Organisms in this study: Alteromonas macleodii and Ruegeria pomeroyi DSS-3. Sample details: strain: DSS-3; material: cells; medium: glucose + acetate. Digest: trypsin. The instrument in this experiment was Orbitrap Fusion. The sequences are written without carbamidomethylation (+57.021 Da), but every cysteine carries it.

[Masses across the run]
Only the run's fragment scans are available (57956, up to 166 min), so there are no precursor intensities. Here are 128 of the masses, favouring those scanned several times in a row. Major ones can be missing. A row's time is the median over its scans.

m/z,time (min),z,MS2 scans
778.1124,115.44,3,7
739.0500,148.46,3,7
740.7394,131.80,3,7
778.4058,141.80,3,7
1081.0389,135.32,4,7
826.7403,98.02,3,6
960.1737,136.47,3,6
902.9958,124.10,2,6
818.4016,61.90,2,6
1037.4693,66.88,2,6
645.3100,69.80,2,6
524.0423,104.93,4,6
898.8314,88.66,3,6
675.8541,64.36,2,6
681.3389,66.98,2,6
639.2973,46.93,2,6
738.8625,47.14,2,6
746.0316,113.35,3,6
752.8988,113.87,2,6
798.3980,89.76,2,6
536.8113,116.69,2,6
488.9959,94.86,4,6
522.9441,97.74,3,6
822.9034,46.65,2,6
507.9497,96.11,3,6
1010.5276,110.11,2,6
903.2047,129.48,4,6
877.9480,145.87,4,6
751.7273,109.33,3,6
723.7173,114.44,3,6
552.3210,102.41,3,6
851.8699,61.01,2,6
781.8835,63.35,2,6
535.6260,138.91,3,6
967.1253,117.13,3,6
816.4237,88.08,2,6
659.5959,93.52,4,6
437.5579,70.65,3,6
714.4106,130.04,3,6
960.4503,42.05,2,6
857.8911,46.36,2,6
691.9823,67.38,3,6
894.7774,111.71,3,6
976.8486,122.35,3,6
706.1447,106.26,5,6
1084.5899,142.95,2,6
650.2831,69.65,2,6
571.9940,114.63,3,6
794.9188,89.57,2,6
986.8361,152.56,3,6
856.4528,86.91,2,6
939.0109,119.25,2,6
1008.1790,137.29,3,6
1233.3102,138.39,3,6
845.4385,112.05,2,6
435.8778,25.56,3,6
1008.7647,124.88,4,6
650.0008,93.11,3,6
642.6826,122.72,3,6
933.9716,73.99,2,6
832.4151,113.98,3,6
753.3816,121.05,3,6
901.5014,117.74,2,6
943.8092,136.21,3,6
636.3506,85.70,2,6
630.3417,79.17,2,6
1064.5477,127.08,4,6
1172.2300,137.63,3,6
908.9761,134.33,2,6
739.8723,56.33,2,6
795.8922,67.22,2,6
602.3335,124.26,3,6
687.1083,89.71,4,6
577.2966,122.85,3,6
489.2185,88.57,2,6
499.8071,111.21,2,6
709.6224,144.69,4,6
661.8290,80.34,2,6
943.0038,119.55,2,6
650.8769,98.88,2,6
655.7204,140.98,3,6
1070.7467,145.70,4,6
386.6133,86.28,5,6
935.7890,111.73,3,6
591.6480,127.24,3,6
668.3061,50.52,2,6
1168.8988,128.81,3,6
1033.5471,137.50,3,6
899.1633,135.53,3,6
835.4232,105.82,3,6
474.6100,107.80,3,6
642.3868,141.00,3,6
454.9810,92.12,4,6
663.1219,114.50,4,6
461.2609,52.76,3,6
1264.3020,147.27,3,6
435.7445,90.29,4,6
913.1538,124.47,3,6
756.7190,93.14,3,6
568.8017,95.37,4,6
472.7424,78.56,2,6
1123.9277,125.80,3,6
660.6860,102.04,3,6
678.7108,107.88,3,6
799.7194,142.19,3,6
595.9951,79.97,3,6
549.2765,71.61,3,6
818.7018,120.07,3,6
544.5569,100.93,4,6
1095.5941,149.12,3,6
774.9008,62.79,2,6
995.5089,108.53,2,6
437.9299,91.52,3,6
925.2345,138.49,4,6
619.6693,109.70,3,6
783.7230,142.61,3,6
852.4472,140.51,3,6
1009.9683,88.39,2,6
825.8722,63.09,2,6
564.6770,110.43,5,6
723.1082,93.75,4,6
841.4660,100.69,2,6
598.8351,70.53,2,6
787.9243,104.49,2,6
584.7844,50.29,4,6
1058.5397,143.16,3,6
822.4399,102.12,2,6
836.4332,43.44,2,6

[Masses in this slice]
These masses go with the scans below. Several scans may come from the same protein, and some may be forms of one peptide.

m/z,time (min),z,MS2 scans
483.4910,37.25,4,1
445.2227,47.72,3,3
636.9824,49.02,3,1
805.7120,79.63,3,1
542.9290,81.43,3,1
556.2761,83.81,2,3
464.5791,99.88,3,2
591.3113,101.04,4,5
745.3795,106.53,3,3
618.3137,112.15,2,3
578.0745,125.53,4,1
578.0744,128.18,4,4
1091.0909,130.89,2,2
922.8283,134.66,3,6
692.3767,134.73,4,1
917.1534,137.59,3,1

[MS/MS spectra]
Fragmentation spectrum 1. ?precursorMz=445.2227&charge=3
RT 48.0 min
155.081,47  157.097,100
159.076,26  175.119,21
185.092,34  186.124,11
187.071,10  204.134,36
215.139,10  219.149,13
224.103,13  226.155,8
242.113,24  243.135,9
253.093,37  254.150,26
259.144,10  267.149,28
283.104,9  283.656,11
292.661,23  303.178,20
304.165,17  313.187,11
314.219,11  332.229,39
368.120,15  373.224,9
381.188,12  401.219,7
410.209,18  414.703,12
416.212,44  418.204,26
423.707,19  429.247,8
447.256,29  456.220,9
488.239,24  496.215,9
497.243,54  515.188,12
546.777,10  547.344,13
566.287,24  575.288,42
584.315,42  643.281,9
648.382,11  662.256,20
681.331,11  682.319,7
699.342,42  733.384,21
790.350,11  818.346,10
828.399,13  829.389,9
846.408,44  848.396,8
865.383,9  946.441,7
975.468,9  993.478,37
Rank 1: SPGVFFDHDKGK, probability 0.99
Protein: DNA-directed RNA polymerase subunit beta (rpoB, Q5LMQ5)
Peak annotations: 155.081 -> int. PG | 157.097 -> a2 | 185.092 -> b2 | 186.124 -> y2-H2O | 204.134 -> y2 | 224.103 -> b3-H2O | 242.113 -> b3 | 253.093 -> int. DH | 254.150 -> int. PGV | 283.656 -> y5-H2O^2+ | 292.661 -> y5^2+ | 304.165 -> int. GVF | 314.219 -> y3-H2O | 332.229 -> y3 | 368.120 -> int. DHD | 381.188 -> int. HDK | 401.219 -> int. PGVF | 414.703 -> y7-H2O^2+ | 416.212 -> y11^3+ | 423.707 -> y7^2+ | 429.247 -> y4-H2O | 447.256 -> y4 | 488.239 -> y8-H2O^2+ | 496.215 -> int. DHDK | 497.243 -> y8^2+ | 515.188 -> int. FDHD | 546.777 -> y9^2+ | 566.287 -> y10-H2O^2+ | 575.288 -> y10^2+ | 584.315 -> y5 | 681.331 -> y6-H2O | 682.319 -> y6-NH3 | 699.342 -> y6 | 828.399 -> y7-H2O | 829.389 -> y7-NH3 | 846.408 -> y7 | 975.468 -> y8-H2O | 993.478 -> y8

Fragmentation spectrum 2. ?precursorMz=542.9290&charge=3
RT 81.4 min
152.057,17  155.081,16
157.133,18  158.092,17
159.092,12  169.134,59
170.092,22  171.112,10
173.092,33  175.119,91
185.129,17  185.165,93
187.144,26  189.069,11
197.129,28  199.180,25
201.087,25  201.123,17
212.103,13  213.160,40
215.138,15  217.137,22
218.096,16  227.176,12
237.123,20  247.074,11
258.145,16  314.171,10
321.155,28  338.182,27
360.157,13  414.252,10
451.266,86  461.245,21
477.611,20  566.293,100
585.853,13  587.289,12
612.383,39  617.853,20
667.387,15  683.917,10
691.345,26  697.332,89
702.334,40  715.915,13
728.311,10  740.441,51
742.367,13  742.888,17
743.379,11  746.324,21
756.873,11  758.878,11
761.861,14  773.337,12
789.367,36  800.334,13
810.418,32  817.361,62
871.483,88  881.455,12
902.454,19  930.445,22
Rank 1: NMNRETALMDIYR, probability 0.99
Protein: DNA-directed RNA polymerase subunit beta (rpoB, Q5LMQ5)
Peak annotations: 158.092 -> y1-NH3 | 175.119 -> y1 | 218.096 -> a2 | 321.155 -> y2-NH3 | 338.182 -> y2 | 360.157 -> int. LMD | 451.266 -> y3 | 566.293 -> y4 | 691.345 -> y11^2+ | 697.332 -> y5 | 728.311 -> b6-H2O | 746.324 -> b6 | 756.873 -> y12^2+ | 789.367 -> a7 | 800.334 -> b7-NH3 | 810.418 -> y6 | 817.361 -> b7 | 881.455 -> y7 | 902.454 -> a8 | 930.445 -> b8

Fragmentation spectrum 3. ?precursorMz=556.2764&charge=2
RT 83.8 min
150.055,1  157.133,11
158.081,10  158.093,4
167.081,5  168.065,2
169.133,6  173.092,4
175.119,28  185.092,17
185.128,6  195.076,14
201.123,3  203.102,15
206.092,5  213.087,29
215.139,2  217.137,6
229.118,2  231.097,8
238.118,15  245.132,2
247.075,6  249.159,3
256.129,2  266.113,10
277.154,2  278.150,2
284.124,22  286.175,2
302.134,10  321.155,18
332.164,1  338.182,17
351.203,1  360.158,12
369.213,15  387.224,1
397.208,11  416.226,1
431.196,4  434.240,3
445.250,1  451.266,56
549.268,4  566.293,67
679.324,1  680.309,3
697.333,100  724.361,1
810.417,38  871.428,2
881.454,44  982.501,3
Against scan 2, the neutral mass is about 515.23 Da lighter. Shared peaks include scan 2's y1, y2, y3, y4, y5, y6 and y7. Moved by the same mass: that scan's b6 to 231.097 (b2 here), b7 to 302.134 (b3 here).
Rank 1: ETALMDIYR, probability 0.99
Protein: DNA-directed RNA polymerase subunit beta (rpoB, Q5LMQ5)
Peak annotations: 157.133 -> int. AL-CO | 158.093 -> y1-NH3 | 173.092 -> int. TA | 175.119 -> y1 | 185.128 -> int. AL | 201.123 -> int. DI-CO | 203.102 -> a2 | 213.087 -> b2-H2O | 217.137 -> int. LM-CO | 229.118 -> int. DI | 231.097 -> b2 | 245.132 -> int. LM | 247.075 -> int. MD | 249.159 -> int. IY-CO | 277.154 -> int. IY | 284.124 -> b3-H2O | 286.175 -> int. TAL | 302.134 -> b3 | 321.155 -> y2-NH3 | 338.182 -> y2 | 360.158 -> int. LMD | 397.208 -> b4-H2O | 431.196 -> int. ALMD | 434.240 -> y3-NH3 | 451.266 -> y3 | 549.268 -> y4-NH3 | 566.293 -> y4 | 679.324 -> y5-H2O | 680.309 -> y5-NH3 | 697.333 -> y5 | 810.417 -> y6 | 881.454 -> y7 | 982.501 -> y8

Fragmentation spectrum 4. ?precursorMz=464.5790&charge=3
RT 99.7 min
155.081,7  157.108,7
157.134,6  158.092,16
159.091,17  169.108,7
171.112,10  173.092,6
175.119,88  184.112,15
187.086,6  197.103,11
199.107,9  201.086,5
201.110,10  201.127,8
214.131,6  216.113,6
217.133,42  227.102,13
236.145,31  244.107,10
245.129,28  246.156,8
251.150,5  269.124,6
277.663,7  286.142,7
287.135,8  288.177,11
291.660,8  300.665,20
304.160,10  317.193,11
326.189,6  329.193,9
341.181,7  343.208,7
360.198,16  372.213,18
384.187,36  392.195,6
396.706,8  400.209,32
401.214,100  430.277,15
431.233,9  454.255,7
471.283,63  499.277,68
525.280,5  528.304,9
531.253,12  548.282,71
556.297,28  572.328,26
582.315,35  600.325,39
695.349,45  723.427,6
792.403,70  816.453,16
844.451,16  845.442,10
Rank 1: RGWVTPFFPER, probability 0.99
Protein: DNA-directed RNA polymerase subunit beta (rpoB, Q5LMQ5)
Peak annotations: 157.108 -> y1-H2O | 158.092 -> y1-NH3 | 159.091 -> Imm-W | 171.112 -> int. TP-CO | 175.119 -> y1 | 197.103 -> b2-NH3 | 199.107 -> int. TP | 201.110 -> y3^2+ | 214.131 -> b2 | 216.113 -> int. GW-CO | 217.133 -> int. PF-CO | 227.102 -> int. PE | 244.107 -> int. GW | 245.129 -> int. PF | 287.135 -> y2-NH3 | 291.660 -> b5-H2O^2+ | 300.665 -> b5^2+ | 304.160 -> y2 | 372.213 -> a3 | 384.187 -> y3-NH3 | 392.195 -> int. PFF | 396.706 -> y6^2+ | 400.209 -> b3 | 401.214 -> y3 | 471.283 -> a4 | 499.277 -> b4 | 531.253 -> y4-NH3 | 548.282 -> y4 | 572.328 -> a5 | 582.315 -> b5-H2O | 600.325 -> b5 | 695.349 -> y5 | 792.403 -> y6 | 816.453 -> a7 | 844.451 -> b7

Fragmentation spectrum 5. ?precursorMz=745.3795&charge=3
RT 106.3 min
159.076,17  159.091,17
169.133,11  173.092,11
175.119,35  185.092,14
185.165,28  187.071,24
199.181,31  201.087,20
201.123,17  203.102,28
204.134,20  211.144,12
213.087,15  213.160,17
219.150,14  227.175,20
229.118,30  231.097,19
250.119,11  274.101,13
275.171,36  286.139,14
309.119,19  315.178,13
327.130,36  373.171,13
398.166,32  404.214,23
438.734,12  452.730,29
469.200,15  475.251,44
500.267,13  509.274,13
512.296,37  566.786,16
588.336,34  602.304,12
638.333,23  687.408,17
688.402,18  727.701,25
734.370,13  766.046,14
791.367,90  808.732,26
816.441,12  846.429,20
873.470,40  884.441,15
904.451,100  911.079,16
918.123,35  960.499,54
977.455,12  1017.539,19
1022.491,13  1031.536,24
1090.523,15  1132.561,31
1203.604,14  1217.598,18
Rank 1: GTRPTYDLIDAASGEVIAEAGK, probability 0.99
Protein: DNA-directed RNA polymerase subunit beta (rpoB, Q5LMQ5)
Peak annotations: 159.076 -> b2 | 173.092 -> int. AE-CO | 185.165 -> int. VI-CO | 187.071 -> int. DA | 199.181 -> int. LI-CO | 201.087 -> int. AE | 201.123 -> int. DL-CO | 204.134 -> y2 | 213.160 -> int. VI | 227.175 -> int. LI | 229.118 -> int. DL | 274.101 -> int. SGE | 275.171 -> y3 | 286.139 -> int. GEV | 315.178 -> b3 | 373.171 -> int. SGEV | 404.214 -> y4 | 452.730 -> b8^2+ | 475.251 -> y5 | 500.267 -> b9-H2O^2+ | 509.274 -> b9^2+ | 566.786 -> b10^2+ | 588.336 -> y6 | 602.304 -> b11^2+ | 687.408 -> y7 | 791.367 -> b7 | 816.441 -> y8 | 873.470 -> y9 | 904.451 -> b8 | 960.499 -> y10 | 1017.539 -> b9 | 1031.536 -> y11 | 1132.561 -> b10 | 1203.604 -> b11 | 1217.598 -> y13

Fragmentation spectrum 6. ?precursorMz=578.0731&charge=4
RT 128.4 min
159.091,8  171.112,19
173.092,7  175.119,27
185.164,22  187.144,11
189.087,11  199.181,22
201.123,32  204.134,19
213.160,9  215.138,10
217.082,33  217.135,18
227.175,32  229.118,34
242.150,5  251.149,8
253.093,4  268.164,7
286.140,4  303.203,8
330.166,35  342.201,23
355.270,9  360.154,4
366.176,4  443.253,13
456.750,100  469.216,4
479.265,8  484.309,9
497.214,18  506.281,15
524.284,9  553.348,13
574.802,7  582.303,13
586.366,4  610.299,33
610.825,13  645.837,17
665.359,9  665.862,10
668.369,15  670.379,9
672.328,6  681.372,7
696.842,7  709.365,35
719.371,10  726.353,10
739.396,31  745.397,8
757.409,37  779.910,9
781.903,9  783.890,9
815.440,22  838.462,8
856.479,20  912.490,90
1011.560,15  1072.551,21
Rank 1: KLIEEGSVTDLLVPFDHIVGK, probability 0.99
Protein: DNA-directed RNA polymerase subunit beta (rpoB, Q5LMQ5)
Peak annotations: 185.164 -> int. LV-CO | 189.087 -> int. TD-CO | 199.181 -> int. LI-CO | 201.123 -> int. VT | 204.134 -> y2 | 213.160 -> int. LV | 217.082 -> int. TD | 227.175 -> int. LI | 229.118 -> int. DL | 251.149 -> int. HI | 253.093 -> int. DH | 303.203 -> y3 | 330.166 -> int. TDL | 342.201 -> int. DLL | 355.270 -> b3 | 360.154 -> int. PFD | 366.176 -> int. DHI | 443.253 -> int. TDLL | 456.750 -> y8^2+ | 479.265 -> b9^2+ | 484.309 -> b4 | 497.214 -> int. PFDH | 506.281 -> y9^2+ | 553.348 -> y5 | 610.299 -> int. PFDHI | 668.369 -> y6 | 670.379 -> b6 | 709.365 -> int. PFDHIV | 739.396 -> b7-H2O | 757.409 -> b7 | 815.440 -> y7 | 838.462 -> b8-H2O | 856.479 -> b8 | 912.490 -> y8 | 1011.560 -> y9 | 1072.551 -> b10

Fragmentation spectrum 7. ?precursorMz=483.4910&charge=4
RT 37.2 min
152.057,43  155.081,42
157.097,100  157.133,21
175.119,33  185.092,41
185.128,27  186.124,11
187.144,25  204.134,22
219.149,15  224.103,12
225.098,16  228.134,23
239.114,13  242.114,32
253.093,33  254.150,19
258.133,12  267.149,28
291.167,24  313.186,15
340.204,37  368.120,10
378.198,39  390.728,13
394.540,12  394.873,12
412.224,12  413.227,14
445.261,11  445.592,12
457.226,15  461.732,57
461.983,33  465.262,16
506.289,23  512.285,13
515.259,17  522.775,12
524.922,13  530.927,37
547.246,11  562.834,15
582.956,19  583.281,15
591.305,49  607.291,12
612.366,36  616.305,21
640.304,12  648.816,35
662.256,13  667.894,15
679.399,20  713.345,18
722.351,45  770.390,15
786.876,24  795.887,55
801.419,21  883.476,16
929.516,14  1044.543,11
Relative to scan 1, the neutral mass is about 597.29 Da heavier. Shared peaks include that scan's b2, b3 and y2. Shifted by that mass, divided by the ion's charge: scan 1's y3 to 929.516 (y9 here), y4 to 1044.543 (y10 here), y5^2+ to 591.305 (y11^2+ here), y7^2+ to 722.351 (y13^2+ here), y8^2+ to 795.887 (y14^2+ here).
Rank 1: SPGVFFDHDKGKTHSSGK, probability 0.99
Protein: DNA-directed RNA polymerase subunit beta (rpoB, Q5LMQ5)
Peak annotations: 155.081 -> int. PG | 157.097 -> a2 | 185.092 -> b2 | 186.124 -> y2-H2O | 204.134 -> y2 | 224.103 -> b3-H2O | 225.098 -> int. HS | 239.114 -> int. TH | 242.114 -> b3 | 253.093 -> int. DH | 254.150 -> int. PGV | 258.133 -> y5^2+ | 291.167 -> y3 | 368.120 -> int. DHD | 378.198 -> y4 | 394.540 -> y11^3+ | 394.873 -> y11^3+ M+1 | 461.732 -> y17^4+ | 461.983 -> y17^4+ M+1 | 465.262 -> y9^2+ | 515.259 -> y5 | 522.775 -> y10^2+ | 530.927 -> y14^3+ | 582.956 -> y16^3+ | 591.305 -> y11^2+ | 616.305 -> y6 | 640.304 -> y12-NH3^2+ | 648.816 -> y12^2+ | 713.345 -> y13-H2O^2+ | 722.351 -> y13^2+ | 786.876 -> y14-H2O^2+ | 795.887 -> y14^2+ | 801.419 -> y8 | 929.516 -> y9 | 1044.543 -> y10

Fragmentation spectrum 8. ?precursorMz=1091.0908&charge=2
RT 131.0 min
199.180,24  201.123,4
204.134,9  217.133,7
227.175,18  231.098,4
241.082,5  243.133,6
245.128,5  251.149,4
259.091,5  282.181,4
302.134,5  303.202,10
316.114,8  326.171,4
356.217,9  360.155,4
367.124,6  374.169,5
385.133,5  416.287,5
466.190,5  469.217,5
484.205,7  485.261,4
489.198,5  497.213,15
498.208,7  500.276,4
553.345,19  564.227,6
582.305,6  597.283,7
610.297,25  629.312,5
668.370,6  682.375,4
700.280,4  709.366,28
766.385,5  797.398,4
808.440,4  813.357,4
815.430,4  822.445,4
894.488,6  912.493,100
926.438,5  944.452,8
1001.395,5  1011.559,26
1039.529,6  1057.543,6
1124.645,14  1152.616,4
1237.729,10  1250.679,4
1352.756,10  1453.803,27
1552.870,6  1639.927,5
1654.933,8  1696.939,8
Against scan 6, this peptide measures about 128.10 Da lighter. The peaks in common include that scan's y2, y3, y5, y6, y8 and y9. Shifted by that mass: scan 6's b3 to 227.175 (b2 here), b4 to 356.217 (b3 here), b7 to 629.312 (b6 here), b10 to 944.452 (b9 here).
Rank 1: LIEEGSVTDLLVPFDHIVGK, probability 0.99
Protein: DNA-directed RNA polymerase subunit beta (rpoB, Q5LMQ5)
Peak annotations: 199.180 -> a2 | 201.123 -> int. VT | 204.134 -> y2 | 217.133 -> int. PF-CO | 227.175 -> b2 | 231.098 -> int. EE-CO | 241.082 -> int. EE-H2O | 243.133 -> int. IE | 245.128 -> int. PF | 251.149 -> int. HI | 259.091 -> int. EE | 303.202 -> y3 | 316.114 -> int. EEG | 356.217 -> b3 | 360.155 -> int. PFD | 416.287 -> y4 | 485.261 -> b4 | 497.213 -> int. PFDH | 553.345 -> y5 | 610.297 -> int. PFDHI | 629.312 -> b6 | 668.370 -> y6 | 709.366 -> int. PFDHIV | 894.488 -> y8-H2O | 912.493 -> y8 | 926.438 -> b9-H2O | 944.452 -> b9 | 1011.559 -> y9 | 1039.529 -> b10-H2O | 1057.543 -> b10 | 1124.645 -> y10 | 1152.616 -> b11-H2O | 1237.729 -> y11 | 1352.756 -> y12 | 1453.803 -> y13 | 1552.870 -> y14 | 1696.939 -> y16

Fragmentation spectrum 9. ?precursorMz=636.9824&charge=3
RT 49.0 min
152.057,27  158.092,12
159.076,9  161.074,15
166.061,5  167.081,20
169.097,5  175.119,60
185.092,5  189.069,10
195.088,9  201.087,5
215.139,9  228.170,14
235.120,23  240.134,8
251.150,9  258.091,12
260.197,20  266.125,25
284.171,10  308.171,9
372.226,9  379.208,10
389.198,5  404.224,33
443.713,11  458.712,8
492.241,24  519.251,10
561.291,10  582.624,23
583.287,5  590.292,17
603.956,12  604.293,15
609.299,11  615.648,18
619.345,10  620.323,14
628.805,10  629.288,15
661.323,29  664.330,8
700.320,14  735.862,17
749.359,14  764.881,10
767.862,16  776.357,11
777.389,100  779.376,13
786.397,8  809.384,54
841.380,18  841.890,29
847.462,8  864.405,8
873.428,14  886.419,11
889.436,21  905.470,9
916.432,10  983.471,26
Rank 1: VKM[+15.9949]NM[+15.9949]RLDLDAADTQR, probability 0.99
Protein: DNA-directed RNA polymerase subunit beta (rpoB, Q5LMQ5)
Peak annotations: 158.092 -> y1-NH3 | 175.119 -> y1 | 228.170 -> b2 | 404.224 -> y3 | 519.251 -> y4 | 590.292 -> y5 | 603.956 -> y15^3+ | 604.293 -> y15^3+ M+1 | 615.648 -> precursor-CH4SO^3+ | 661.323 -> y6 | 735.862 -> y13-CH4SO^2+ | 767.862 -> y13^2+ | 776.357 -> y7 | 809.384 -> y14-CH4SO^2+ | 841.380 -> y14^2+ | 889.436 -> y8 | 905.470 -> b7

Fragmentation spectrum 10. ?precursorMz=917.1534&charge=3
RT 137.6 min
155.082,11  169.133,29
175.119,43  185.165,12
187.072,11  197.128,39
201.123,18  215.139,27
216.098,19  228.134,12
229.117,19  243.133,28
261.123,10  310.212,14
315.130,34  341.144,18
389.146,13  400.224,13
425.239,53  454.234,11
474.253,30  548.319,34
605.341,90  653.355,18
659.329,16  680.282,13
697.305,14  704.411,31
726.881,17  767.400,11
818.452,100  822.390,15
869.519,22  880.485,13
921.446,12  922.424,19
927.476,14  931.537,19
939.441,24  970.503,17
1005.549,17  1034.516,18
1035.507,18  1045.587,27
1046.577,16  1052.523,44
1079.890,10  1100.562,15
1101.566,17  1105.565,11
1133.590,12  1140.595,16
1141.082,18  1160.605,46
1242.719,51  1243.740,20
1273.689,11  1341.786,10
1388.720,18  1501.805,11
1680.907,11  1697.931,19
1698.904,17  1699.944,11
Rank 1: ELIDN[-17.0265]GVTNIPVLDIDNINVGPYIR, probability 0.35; ELIDNGVTN[-17.0265]IPVLDIDNINVGPYIR, probability 0.35; anything else, probability 0.30
The site of the modification is ambiguous.
Protein: DNA-directed RNA polymerase subunit beta (rpoB, Q5LMQ5), if the peptide is right
Peak annotations for the leading candidate: 155.082 -> int. GP | 169.133 -> int. PV-CO | 175.119 -> y1 | 197.128 -> int. PV | 201.123 -> int. VT | 215.139 -> a2 | 216.098 -> int. TN | 228.134 -> int. NI | 229.117 -> int. ID | 243.133 -> b2 | 261.123 -> int. PY | 310.212 -> int. IPV | 425.239 -> int. PVLD | 548.319 -> y4 | 605.341 -> y5 | 653.355 -> int. PVLDID | 704.411 -> y6 | 818.452 -> y7 | 931.537 -> y8 | 939.441 -> b9 | 1034.516 -> b10-H2O | 1035.507 -> b10-NH3 | 1045.587 -> y9 | 1052.523 -> b10 | 1160.605 -> y10 | 1273.689 -> y11 | 1388.720 -> y12 | 1501.805 -> y13 | 1680.907 -> y15-NH3 | 1697.931 -> y15

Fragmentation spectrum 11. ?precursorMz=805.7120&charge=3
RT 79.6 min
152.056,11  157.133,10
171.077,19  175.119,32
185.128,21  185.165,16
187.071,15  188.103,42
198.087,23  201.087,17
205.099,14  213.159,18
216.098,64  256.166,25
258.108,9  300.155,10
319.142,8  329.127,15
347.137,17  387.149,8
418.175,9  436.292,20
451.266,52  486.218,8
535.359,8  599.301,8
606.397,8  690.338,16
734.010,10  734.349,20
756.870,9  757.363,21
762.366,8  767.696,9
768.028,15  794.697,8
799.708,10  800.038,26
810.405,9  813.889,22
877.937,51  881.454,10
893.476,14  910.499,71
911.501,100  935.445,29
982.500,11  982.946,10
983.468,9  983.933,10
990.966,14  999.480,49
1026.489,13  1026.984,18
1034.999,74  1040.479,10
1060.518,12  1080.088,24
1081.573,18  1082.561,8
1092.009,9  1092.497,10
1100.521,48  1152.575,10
Compared with scan 2, this peptide measures about 788.35 Da heavier. Shared peaks include scan 2's y1, y3, y7 and y12^2+.
Rank 1: NTMAQDKNMNRETALMDIYR, probability 0.99
Protein: DNA-directed RNA polymerase subunit beta (rpoB, Q5LMQ5)
Peak annotations: 157.133 -> int. AL-CO | 175.119 -> y1 | 185.128 -> int. AL | 188.103 -> a2 | 198.087 -> b2-H2O | 216.098 -> b2 | 319.142 -> a3 | 329.127 -> b3-H2O | 347.137 -> b3 | 418.175 -> b4 | 451.266 -> y3 | 690.338 -> y17^3+ | 734.010 -> y18^3+ | 734.349 -> y18^3+ M+1 | 756.870 -> y12^2+ | 767.696 -> y19^3+ | 768.028 -> y19^3+ M+1 | 799.708 -> precursor-H2O^3+ | 800.038 -> precursor-NH3^3+ | 813.889 -> y13^2+ | 877.937 -> y14^2+ | 881.454 -> y7 | 935.445 -> y15^2+ | 982.500 -> y8 | 990.966 -> y16-NH3^2+ | 999.480 -> y16^2+ | 1026.489 -> y17-NH3^2+ | 1026.984 -> y17-NH3^2+ M+1 | 1034.999 -> y17^2+ | 1092.009 -> y18-NH3^2+ | 1100.521 -> y18^2+

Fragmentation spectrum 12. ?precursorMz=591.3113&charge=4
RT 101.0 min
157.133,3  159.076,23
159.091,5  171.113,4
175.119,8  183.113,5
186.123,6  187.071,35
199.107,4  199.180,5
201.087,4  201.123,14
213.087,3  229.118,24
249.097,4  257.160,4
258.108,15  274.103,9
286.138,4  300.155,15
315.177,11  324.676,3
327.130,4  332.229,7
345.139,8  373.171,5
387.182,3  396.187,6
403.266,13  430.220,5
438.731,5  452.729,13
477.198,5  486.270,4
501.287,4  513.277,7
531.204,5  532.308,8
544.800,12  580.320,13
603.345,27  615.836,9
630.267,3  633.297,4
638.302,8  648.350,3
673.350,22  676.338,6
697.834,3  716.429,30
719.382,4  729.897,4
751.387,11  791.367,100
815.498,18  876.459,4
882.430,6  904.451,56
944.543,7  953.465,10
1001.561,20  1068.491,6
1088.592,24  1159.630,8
Compared with scan 5, this peptide measures about 128.10 Da heavier. The peaks in common include that scan's b2, b3, b7, b8 and b8^2+. Moved by the same mass: that scan's y2 to 332.229 (y3 here), y3 to 403.266 (y4 here), y4 to 532.308 (y5 here), y5 to 603.345 (y6 here), y6 to 716.429 (y7 here).
Rank 1: GTRPTYDLIDAASGEVIAEAGKK, probability 0.99
Protein: DNA-directed RNA polymerase subunit beta (rpoB, Q5LMQ5)
Peak annotations: 159.076 -> b2 | 171.113 -> int. PT-CO | 186.123 -> int. GK | 187.071 -> int. DA | 199.107 -> int. PT | 201.087 -> int. AE | 201.123 -> int. DL-CO | 229.118 -> int. DL | 257.160 -> int. AGK | 258.108 -> int. DAA | 274.103 -> int. SGE | 286.138 -> int. GEV | 300.155 -> int. IDA | 315.177 -> b3 | 332.229 -> y3 | 345.139 -> int. DAAS | 373.171 -> int. SGEV | 387.182 -> b7-H2O^2+ | 396.187 -> b7^2+ | 403.266 -> y4 | 452.729 -> b8^2+ | 477.198 -> int. PTYD | 501.287 -> y10^2+ | 513.277 -> b5 | 532.308 -> y5 | 544.800 -> y11^2+ | 580.320 -> y12^2+ | 603.345 -> y6 | 615.836 -> y13^2+ | 648.350 -> a6 | 673.350 -> y14^2+ | 676.338 -> b6 | 716.429 -> y7 | 729.897 -> y15^2+ | 791.367 -> b7 | 815.498 -> y8 | 876.459 -> a8 | 904.451 -> b8 | 944.543 -> y9 | 1001.561 -> y10 | 1088.592 -> y11 | 1159.630 -> y12

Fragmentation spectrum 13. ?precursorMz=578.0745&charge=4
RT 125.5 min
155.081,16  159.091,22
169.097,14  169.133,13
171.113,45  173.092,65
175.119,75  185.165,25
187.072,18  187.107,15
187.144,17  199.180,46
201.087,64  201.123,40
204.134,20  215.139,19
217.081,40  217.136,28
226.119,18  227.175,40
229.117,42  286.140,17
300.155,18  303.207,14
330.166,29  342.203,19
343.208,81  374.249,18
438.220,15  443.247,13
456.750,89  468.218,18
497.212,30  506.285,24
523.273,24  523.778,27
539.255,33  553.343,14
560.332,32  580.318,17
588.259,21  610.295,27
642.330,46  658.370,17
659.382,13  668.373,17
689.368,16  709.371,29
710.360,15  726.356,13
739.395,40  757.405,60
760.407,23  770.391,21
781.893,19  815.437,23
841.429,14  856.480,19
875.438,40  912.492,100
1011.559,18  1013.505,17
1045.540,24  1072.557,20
The same precursor as scan 6, but 3 min earlier. Shared peaks include scan 6's y3, y5, y6, y7, y8, y8^2+, y9 and y9^2+.
Rank 1: KLIEEGSVTDLLVPFDHIVGK, probability 0.99
Protein: DNA-directed RNA polymerase subunit beta (rpoB, Q5LMQ5)
Peak annotations: 169.133 -> b3-H2O^2+ | 187.107 -> y2-NH3 | 204.134 -> y2 | 303.207 -> y3 | 330.166 -> int. TDL | 342.203 -> int. DLL | 443.247 -> int. TDLL | 456.750 -> y8^2+ | 497.212 -> int. PFDH | 506.285 -> y9^2+ | 553.343 -> y5 | 610.295 -> int. PFDHI | 668.373 -> y6 | 709.371 -> int. PFDHIV | 739.395 -> b7-H2O | 757.405 -> b7 | 815.437 -> y7 | 856.480 -> b8 | 912.492 -> y8 | 1011.559 -> y9 | 1072.557 -> b10

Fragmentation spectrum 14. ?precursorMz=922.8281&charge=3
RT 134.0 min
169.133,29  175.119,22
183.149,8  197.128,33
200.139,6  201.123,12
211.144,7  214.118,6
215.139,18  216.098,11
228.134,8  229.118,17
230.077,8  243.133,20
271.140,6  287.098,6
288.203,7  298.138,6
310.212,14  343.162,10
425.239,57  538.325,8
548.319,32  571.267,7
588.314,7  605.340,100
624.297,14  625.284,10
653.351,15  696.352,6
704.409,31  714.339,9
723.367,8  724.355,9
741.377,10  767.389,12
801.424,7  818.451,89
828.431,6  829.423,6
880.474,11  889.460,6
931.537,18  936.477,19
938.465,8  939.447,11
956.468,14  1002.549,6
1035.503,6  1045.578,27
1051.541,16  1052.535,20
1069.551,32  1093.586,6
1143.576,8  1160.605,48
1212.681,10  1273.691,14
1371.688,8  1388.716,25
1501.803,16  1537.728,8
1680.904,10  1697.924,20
Rank 1: ELIDNGVTNIPVLDIDNINVGPYIR, probability 0.99
Protein: DNA-directed RNA polymerase subunit beta (rpoB, Q5LMQ5)
Peak annotations: 169.133 -> int. PV-CO | 175.119 -> y1 | 183.149 -> int. IP-CO | 197.128 -> int. PV | 200.139 -> int. NI-CO | 201.123 -> int. VT | 211.144 -> int. IP | 214.118 -> int. NV | 215.139 -> a2 | 216.098 -> int. TN | 228.134 -> int. NI | 229.118 -> int. ID | 230.077 -> int. DN | 243.133 -> b2 | 271.140 -> int. NGV | 287.098 -> int. DNG | 288.203 -> y2 | 310.212 -> int. IPV | 343.162 -> int. IDN | 425.239 -> int. PVLD | 538.325 -> int. PVLDI | 548.319 -> y4 | 588.314 -> y5-NH3 | 605.340 -> y5 | 624.297 -> b6-H2O | 625.284 -> b6-NH3 | 653.351 -> int. PVLDID | 704.409 -> y6 | 723.367 -> b7-H2O | 724.355 -> b7-NH3 | 741.377 -> b7 | 801.424 -> y7-NH3 | 818.451 -> y7 | 931.537 -> y8 | 938.465 -> b9-H2O | 939.447 -> b9-NH3 | 956.468 -> b9 | 1045.578 -> y9 | 1051.541 -> b10-H2O | 1052.535 -> b10-H2O M+1 | 1069.551 -> b10 | 1143.576 -> y10-NH3 | 1160.605 -> y10 | 1273.691 -> y11 | 1371.688 -> y12-NH3 | 1388.716 -> y12 | 1501.803 -> y13 | 1680.904 -> y15-NH3 | 1697.924 -> y15

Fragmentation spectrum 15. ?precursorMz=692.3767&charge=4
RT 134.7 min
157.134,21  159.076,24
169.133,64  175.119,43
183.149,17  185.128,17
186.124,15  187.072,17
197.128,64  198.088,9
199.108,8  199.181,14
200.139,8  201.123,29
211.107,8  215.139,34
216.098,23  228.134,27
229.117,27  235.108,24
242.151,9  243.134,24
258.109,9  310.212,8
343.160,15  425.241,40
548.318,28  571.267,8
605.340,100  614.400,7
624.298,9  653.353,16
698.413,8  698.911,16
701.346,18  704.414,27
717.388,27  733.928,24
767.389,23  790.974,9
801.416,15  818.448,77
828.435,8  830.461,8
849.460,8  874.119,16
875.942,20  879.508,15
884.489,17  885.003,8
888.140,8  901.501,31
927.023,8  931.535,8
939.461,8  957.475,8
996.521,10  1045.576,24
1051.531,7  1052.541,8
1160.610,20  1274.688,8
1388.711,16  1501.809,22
The same neutral mass as scan 14, in a different charge state. The peaks in common include that scan's y5, y6, y7, y8, y9, y10, y12 and y13.
Rank 1: ELIDNGVTNIPVLDIDNINVGPYIR, probability 0.90
Protein: DNA-directed RNA polymerase subunit beta (rpoB, Q5LMQ5)
Peak annotations: 175.119 -> y1 | 215.139 -> a2 | 243.134 -> b2 | 310.212 -> int. IPV | 343.160 -> int. IDN | 425.241 -> int. PVLD | 548.318 -> y4 | 605.340 -> y5 | 624.298 -> b6-H2O | 653.353 -> int. PVLDID | 704.414 -> y6 | 801.416 -> y7-NH3 | 818.448 -> y7 | 849.460 -> y15^2+ | 931.535 -> y8 | 1045.576 -> y9 | 1051.531 -> b10-H2O | 1052.541 -> b10-NH3 | 1160.610 -> y10 | 1388.711 -> y12 | 1501.809 -> y13

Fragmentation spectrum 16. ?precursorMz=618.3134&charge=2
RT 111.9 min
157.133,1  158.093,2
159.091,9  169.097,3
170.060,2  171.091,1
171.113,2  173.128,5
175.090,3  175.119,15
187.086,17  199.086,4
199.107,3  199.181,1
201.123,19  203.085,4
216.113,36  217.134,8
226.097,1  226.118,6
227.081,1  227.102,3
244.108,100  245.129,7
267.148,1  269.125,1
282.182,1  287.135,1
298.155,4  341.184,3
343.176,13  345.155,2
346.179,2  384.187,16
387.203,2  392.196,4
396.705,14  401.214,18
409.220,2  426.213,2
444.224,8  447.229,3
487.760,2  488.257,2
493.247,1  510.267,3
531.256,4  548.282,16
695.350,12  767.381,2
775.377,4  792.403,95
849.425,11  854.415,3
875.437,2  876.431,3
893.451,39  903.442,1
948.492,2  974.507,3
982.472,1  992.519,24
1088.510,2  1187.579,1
Compared with scan 4, the neutral mass is about 156.10 Da lighter. The peaks in common include that scan's y1, y3, y4, y5, y6 and y6^2+. Shifted by that mass: that scan's b3 to 244.108 (b2 here), b4 to 343.176 (b3 here), b5 to 444.224 (b4 here).
Rank 1: GWVTPFFPER, probability 0.99
Protein: DNA-directed RNA polymerase subunit beta (rpoB, Q5LMQ5)
Peak annotations: 158.093 -> y1-NH3 | 159.091 -> Imm-W | 171.113 -> int. TP-CO | 173.128 -> int. VT-CO | 175.119 -> y1 | 199.107 -> int. TP | 201.123 -> int. VT | 216.113 -> a2 | 217.134 -> int. PF-CO | 226.097 -> b2-H2O | 227.102 -> int. PE | 244.108 -> b2 | 245.129 -> int. PF | 287.135 -> y2-NH3 | 343.176 -> b3 | 384.187 -> y3-NH3 | 387.203 -> int. WVT | 392.196 -> int. PFF | 396.705 -> y6^2+ | 401.214 -> y3 | 426.213 -> b4-H2O | 444.224 -> b4 | 447.229 -> y7^2+ | 487.760 -> y8-H2O^2+ | 488.257 -> y8-H2O^2+ M+1 | 493.247 -> int. TPFF | 531.256 -> y4-NH3 | 548.282 -> y4 | 695.350 -> y5 | 775.377 -> y6-NH3 | 792.403 -> y6 | 875.437 -> y7-H2O | 876.431 -> y7-NH3 | 893.451 -> y7 | 974.507 -> y8-H2O | 992.519 -> y8

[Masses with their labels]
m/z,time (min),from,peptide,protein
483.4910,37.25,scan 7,SPGVFFDHDKGKTHSSGK,rpoB
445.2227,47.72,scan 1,SPGVFFDHDKGK,rpoB
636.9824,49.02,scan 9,VKM[+15.9949]NM[+15.9949]RLDLDAADTQR,rpoB
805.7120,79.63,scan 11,NTMAQDKNMNRETALMDIYR,rpoB
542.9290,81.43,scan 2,NMNRETALMDIYR,rpoB
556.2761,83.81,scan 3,ETALMDIYR,rpoB
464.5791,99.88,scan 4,RGWVTPFFPER,rpoB
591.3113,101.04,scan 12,GTRPTYDLIDAASGEVIAEAGKK,rpoB
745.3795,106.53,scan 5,GTRPTYDLIDAASGEVIAEAGK,rpoB
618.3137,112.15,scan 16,GWVTPFFPER,rpoB
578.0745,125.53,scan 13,KLIEEGSVTDLLVPFDHIVGK,rpoB
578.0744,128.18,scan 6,KLIEEGSVTDLLVPFDHIVGK,rpoB
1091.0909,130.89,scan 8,LIEEGSVTDLLVPFDHIVGK,rpoB
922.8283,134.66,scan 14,ELIDNGVTNIPVLDIDNINVGPYIR,rpoB
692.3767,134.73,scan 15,ELIDNGVTNIPVLDIDNINVGPYIR,rpoB
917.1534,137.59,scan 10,ELIDN[-17.0265]GVTNIPVLDIDNINVGPYIR (only a guess),"rpoB, if the peptide is right"

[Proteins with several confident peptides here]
- Scans 1, 2, 3, 4, 5, 6, 7, 8, 9, 11, 12, 13, 14, 15 and 16: 13 peptides of DNA-directed RNA polymerase subunit beta (rpoB, Q5LMQ5). These scans cover residues 158-175, 242-252, 255-277, 285-305, 344-388 and 423-438 of its 1378 residues. Scan 10 may belong here too.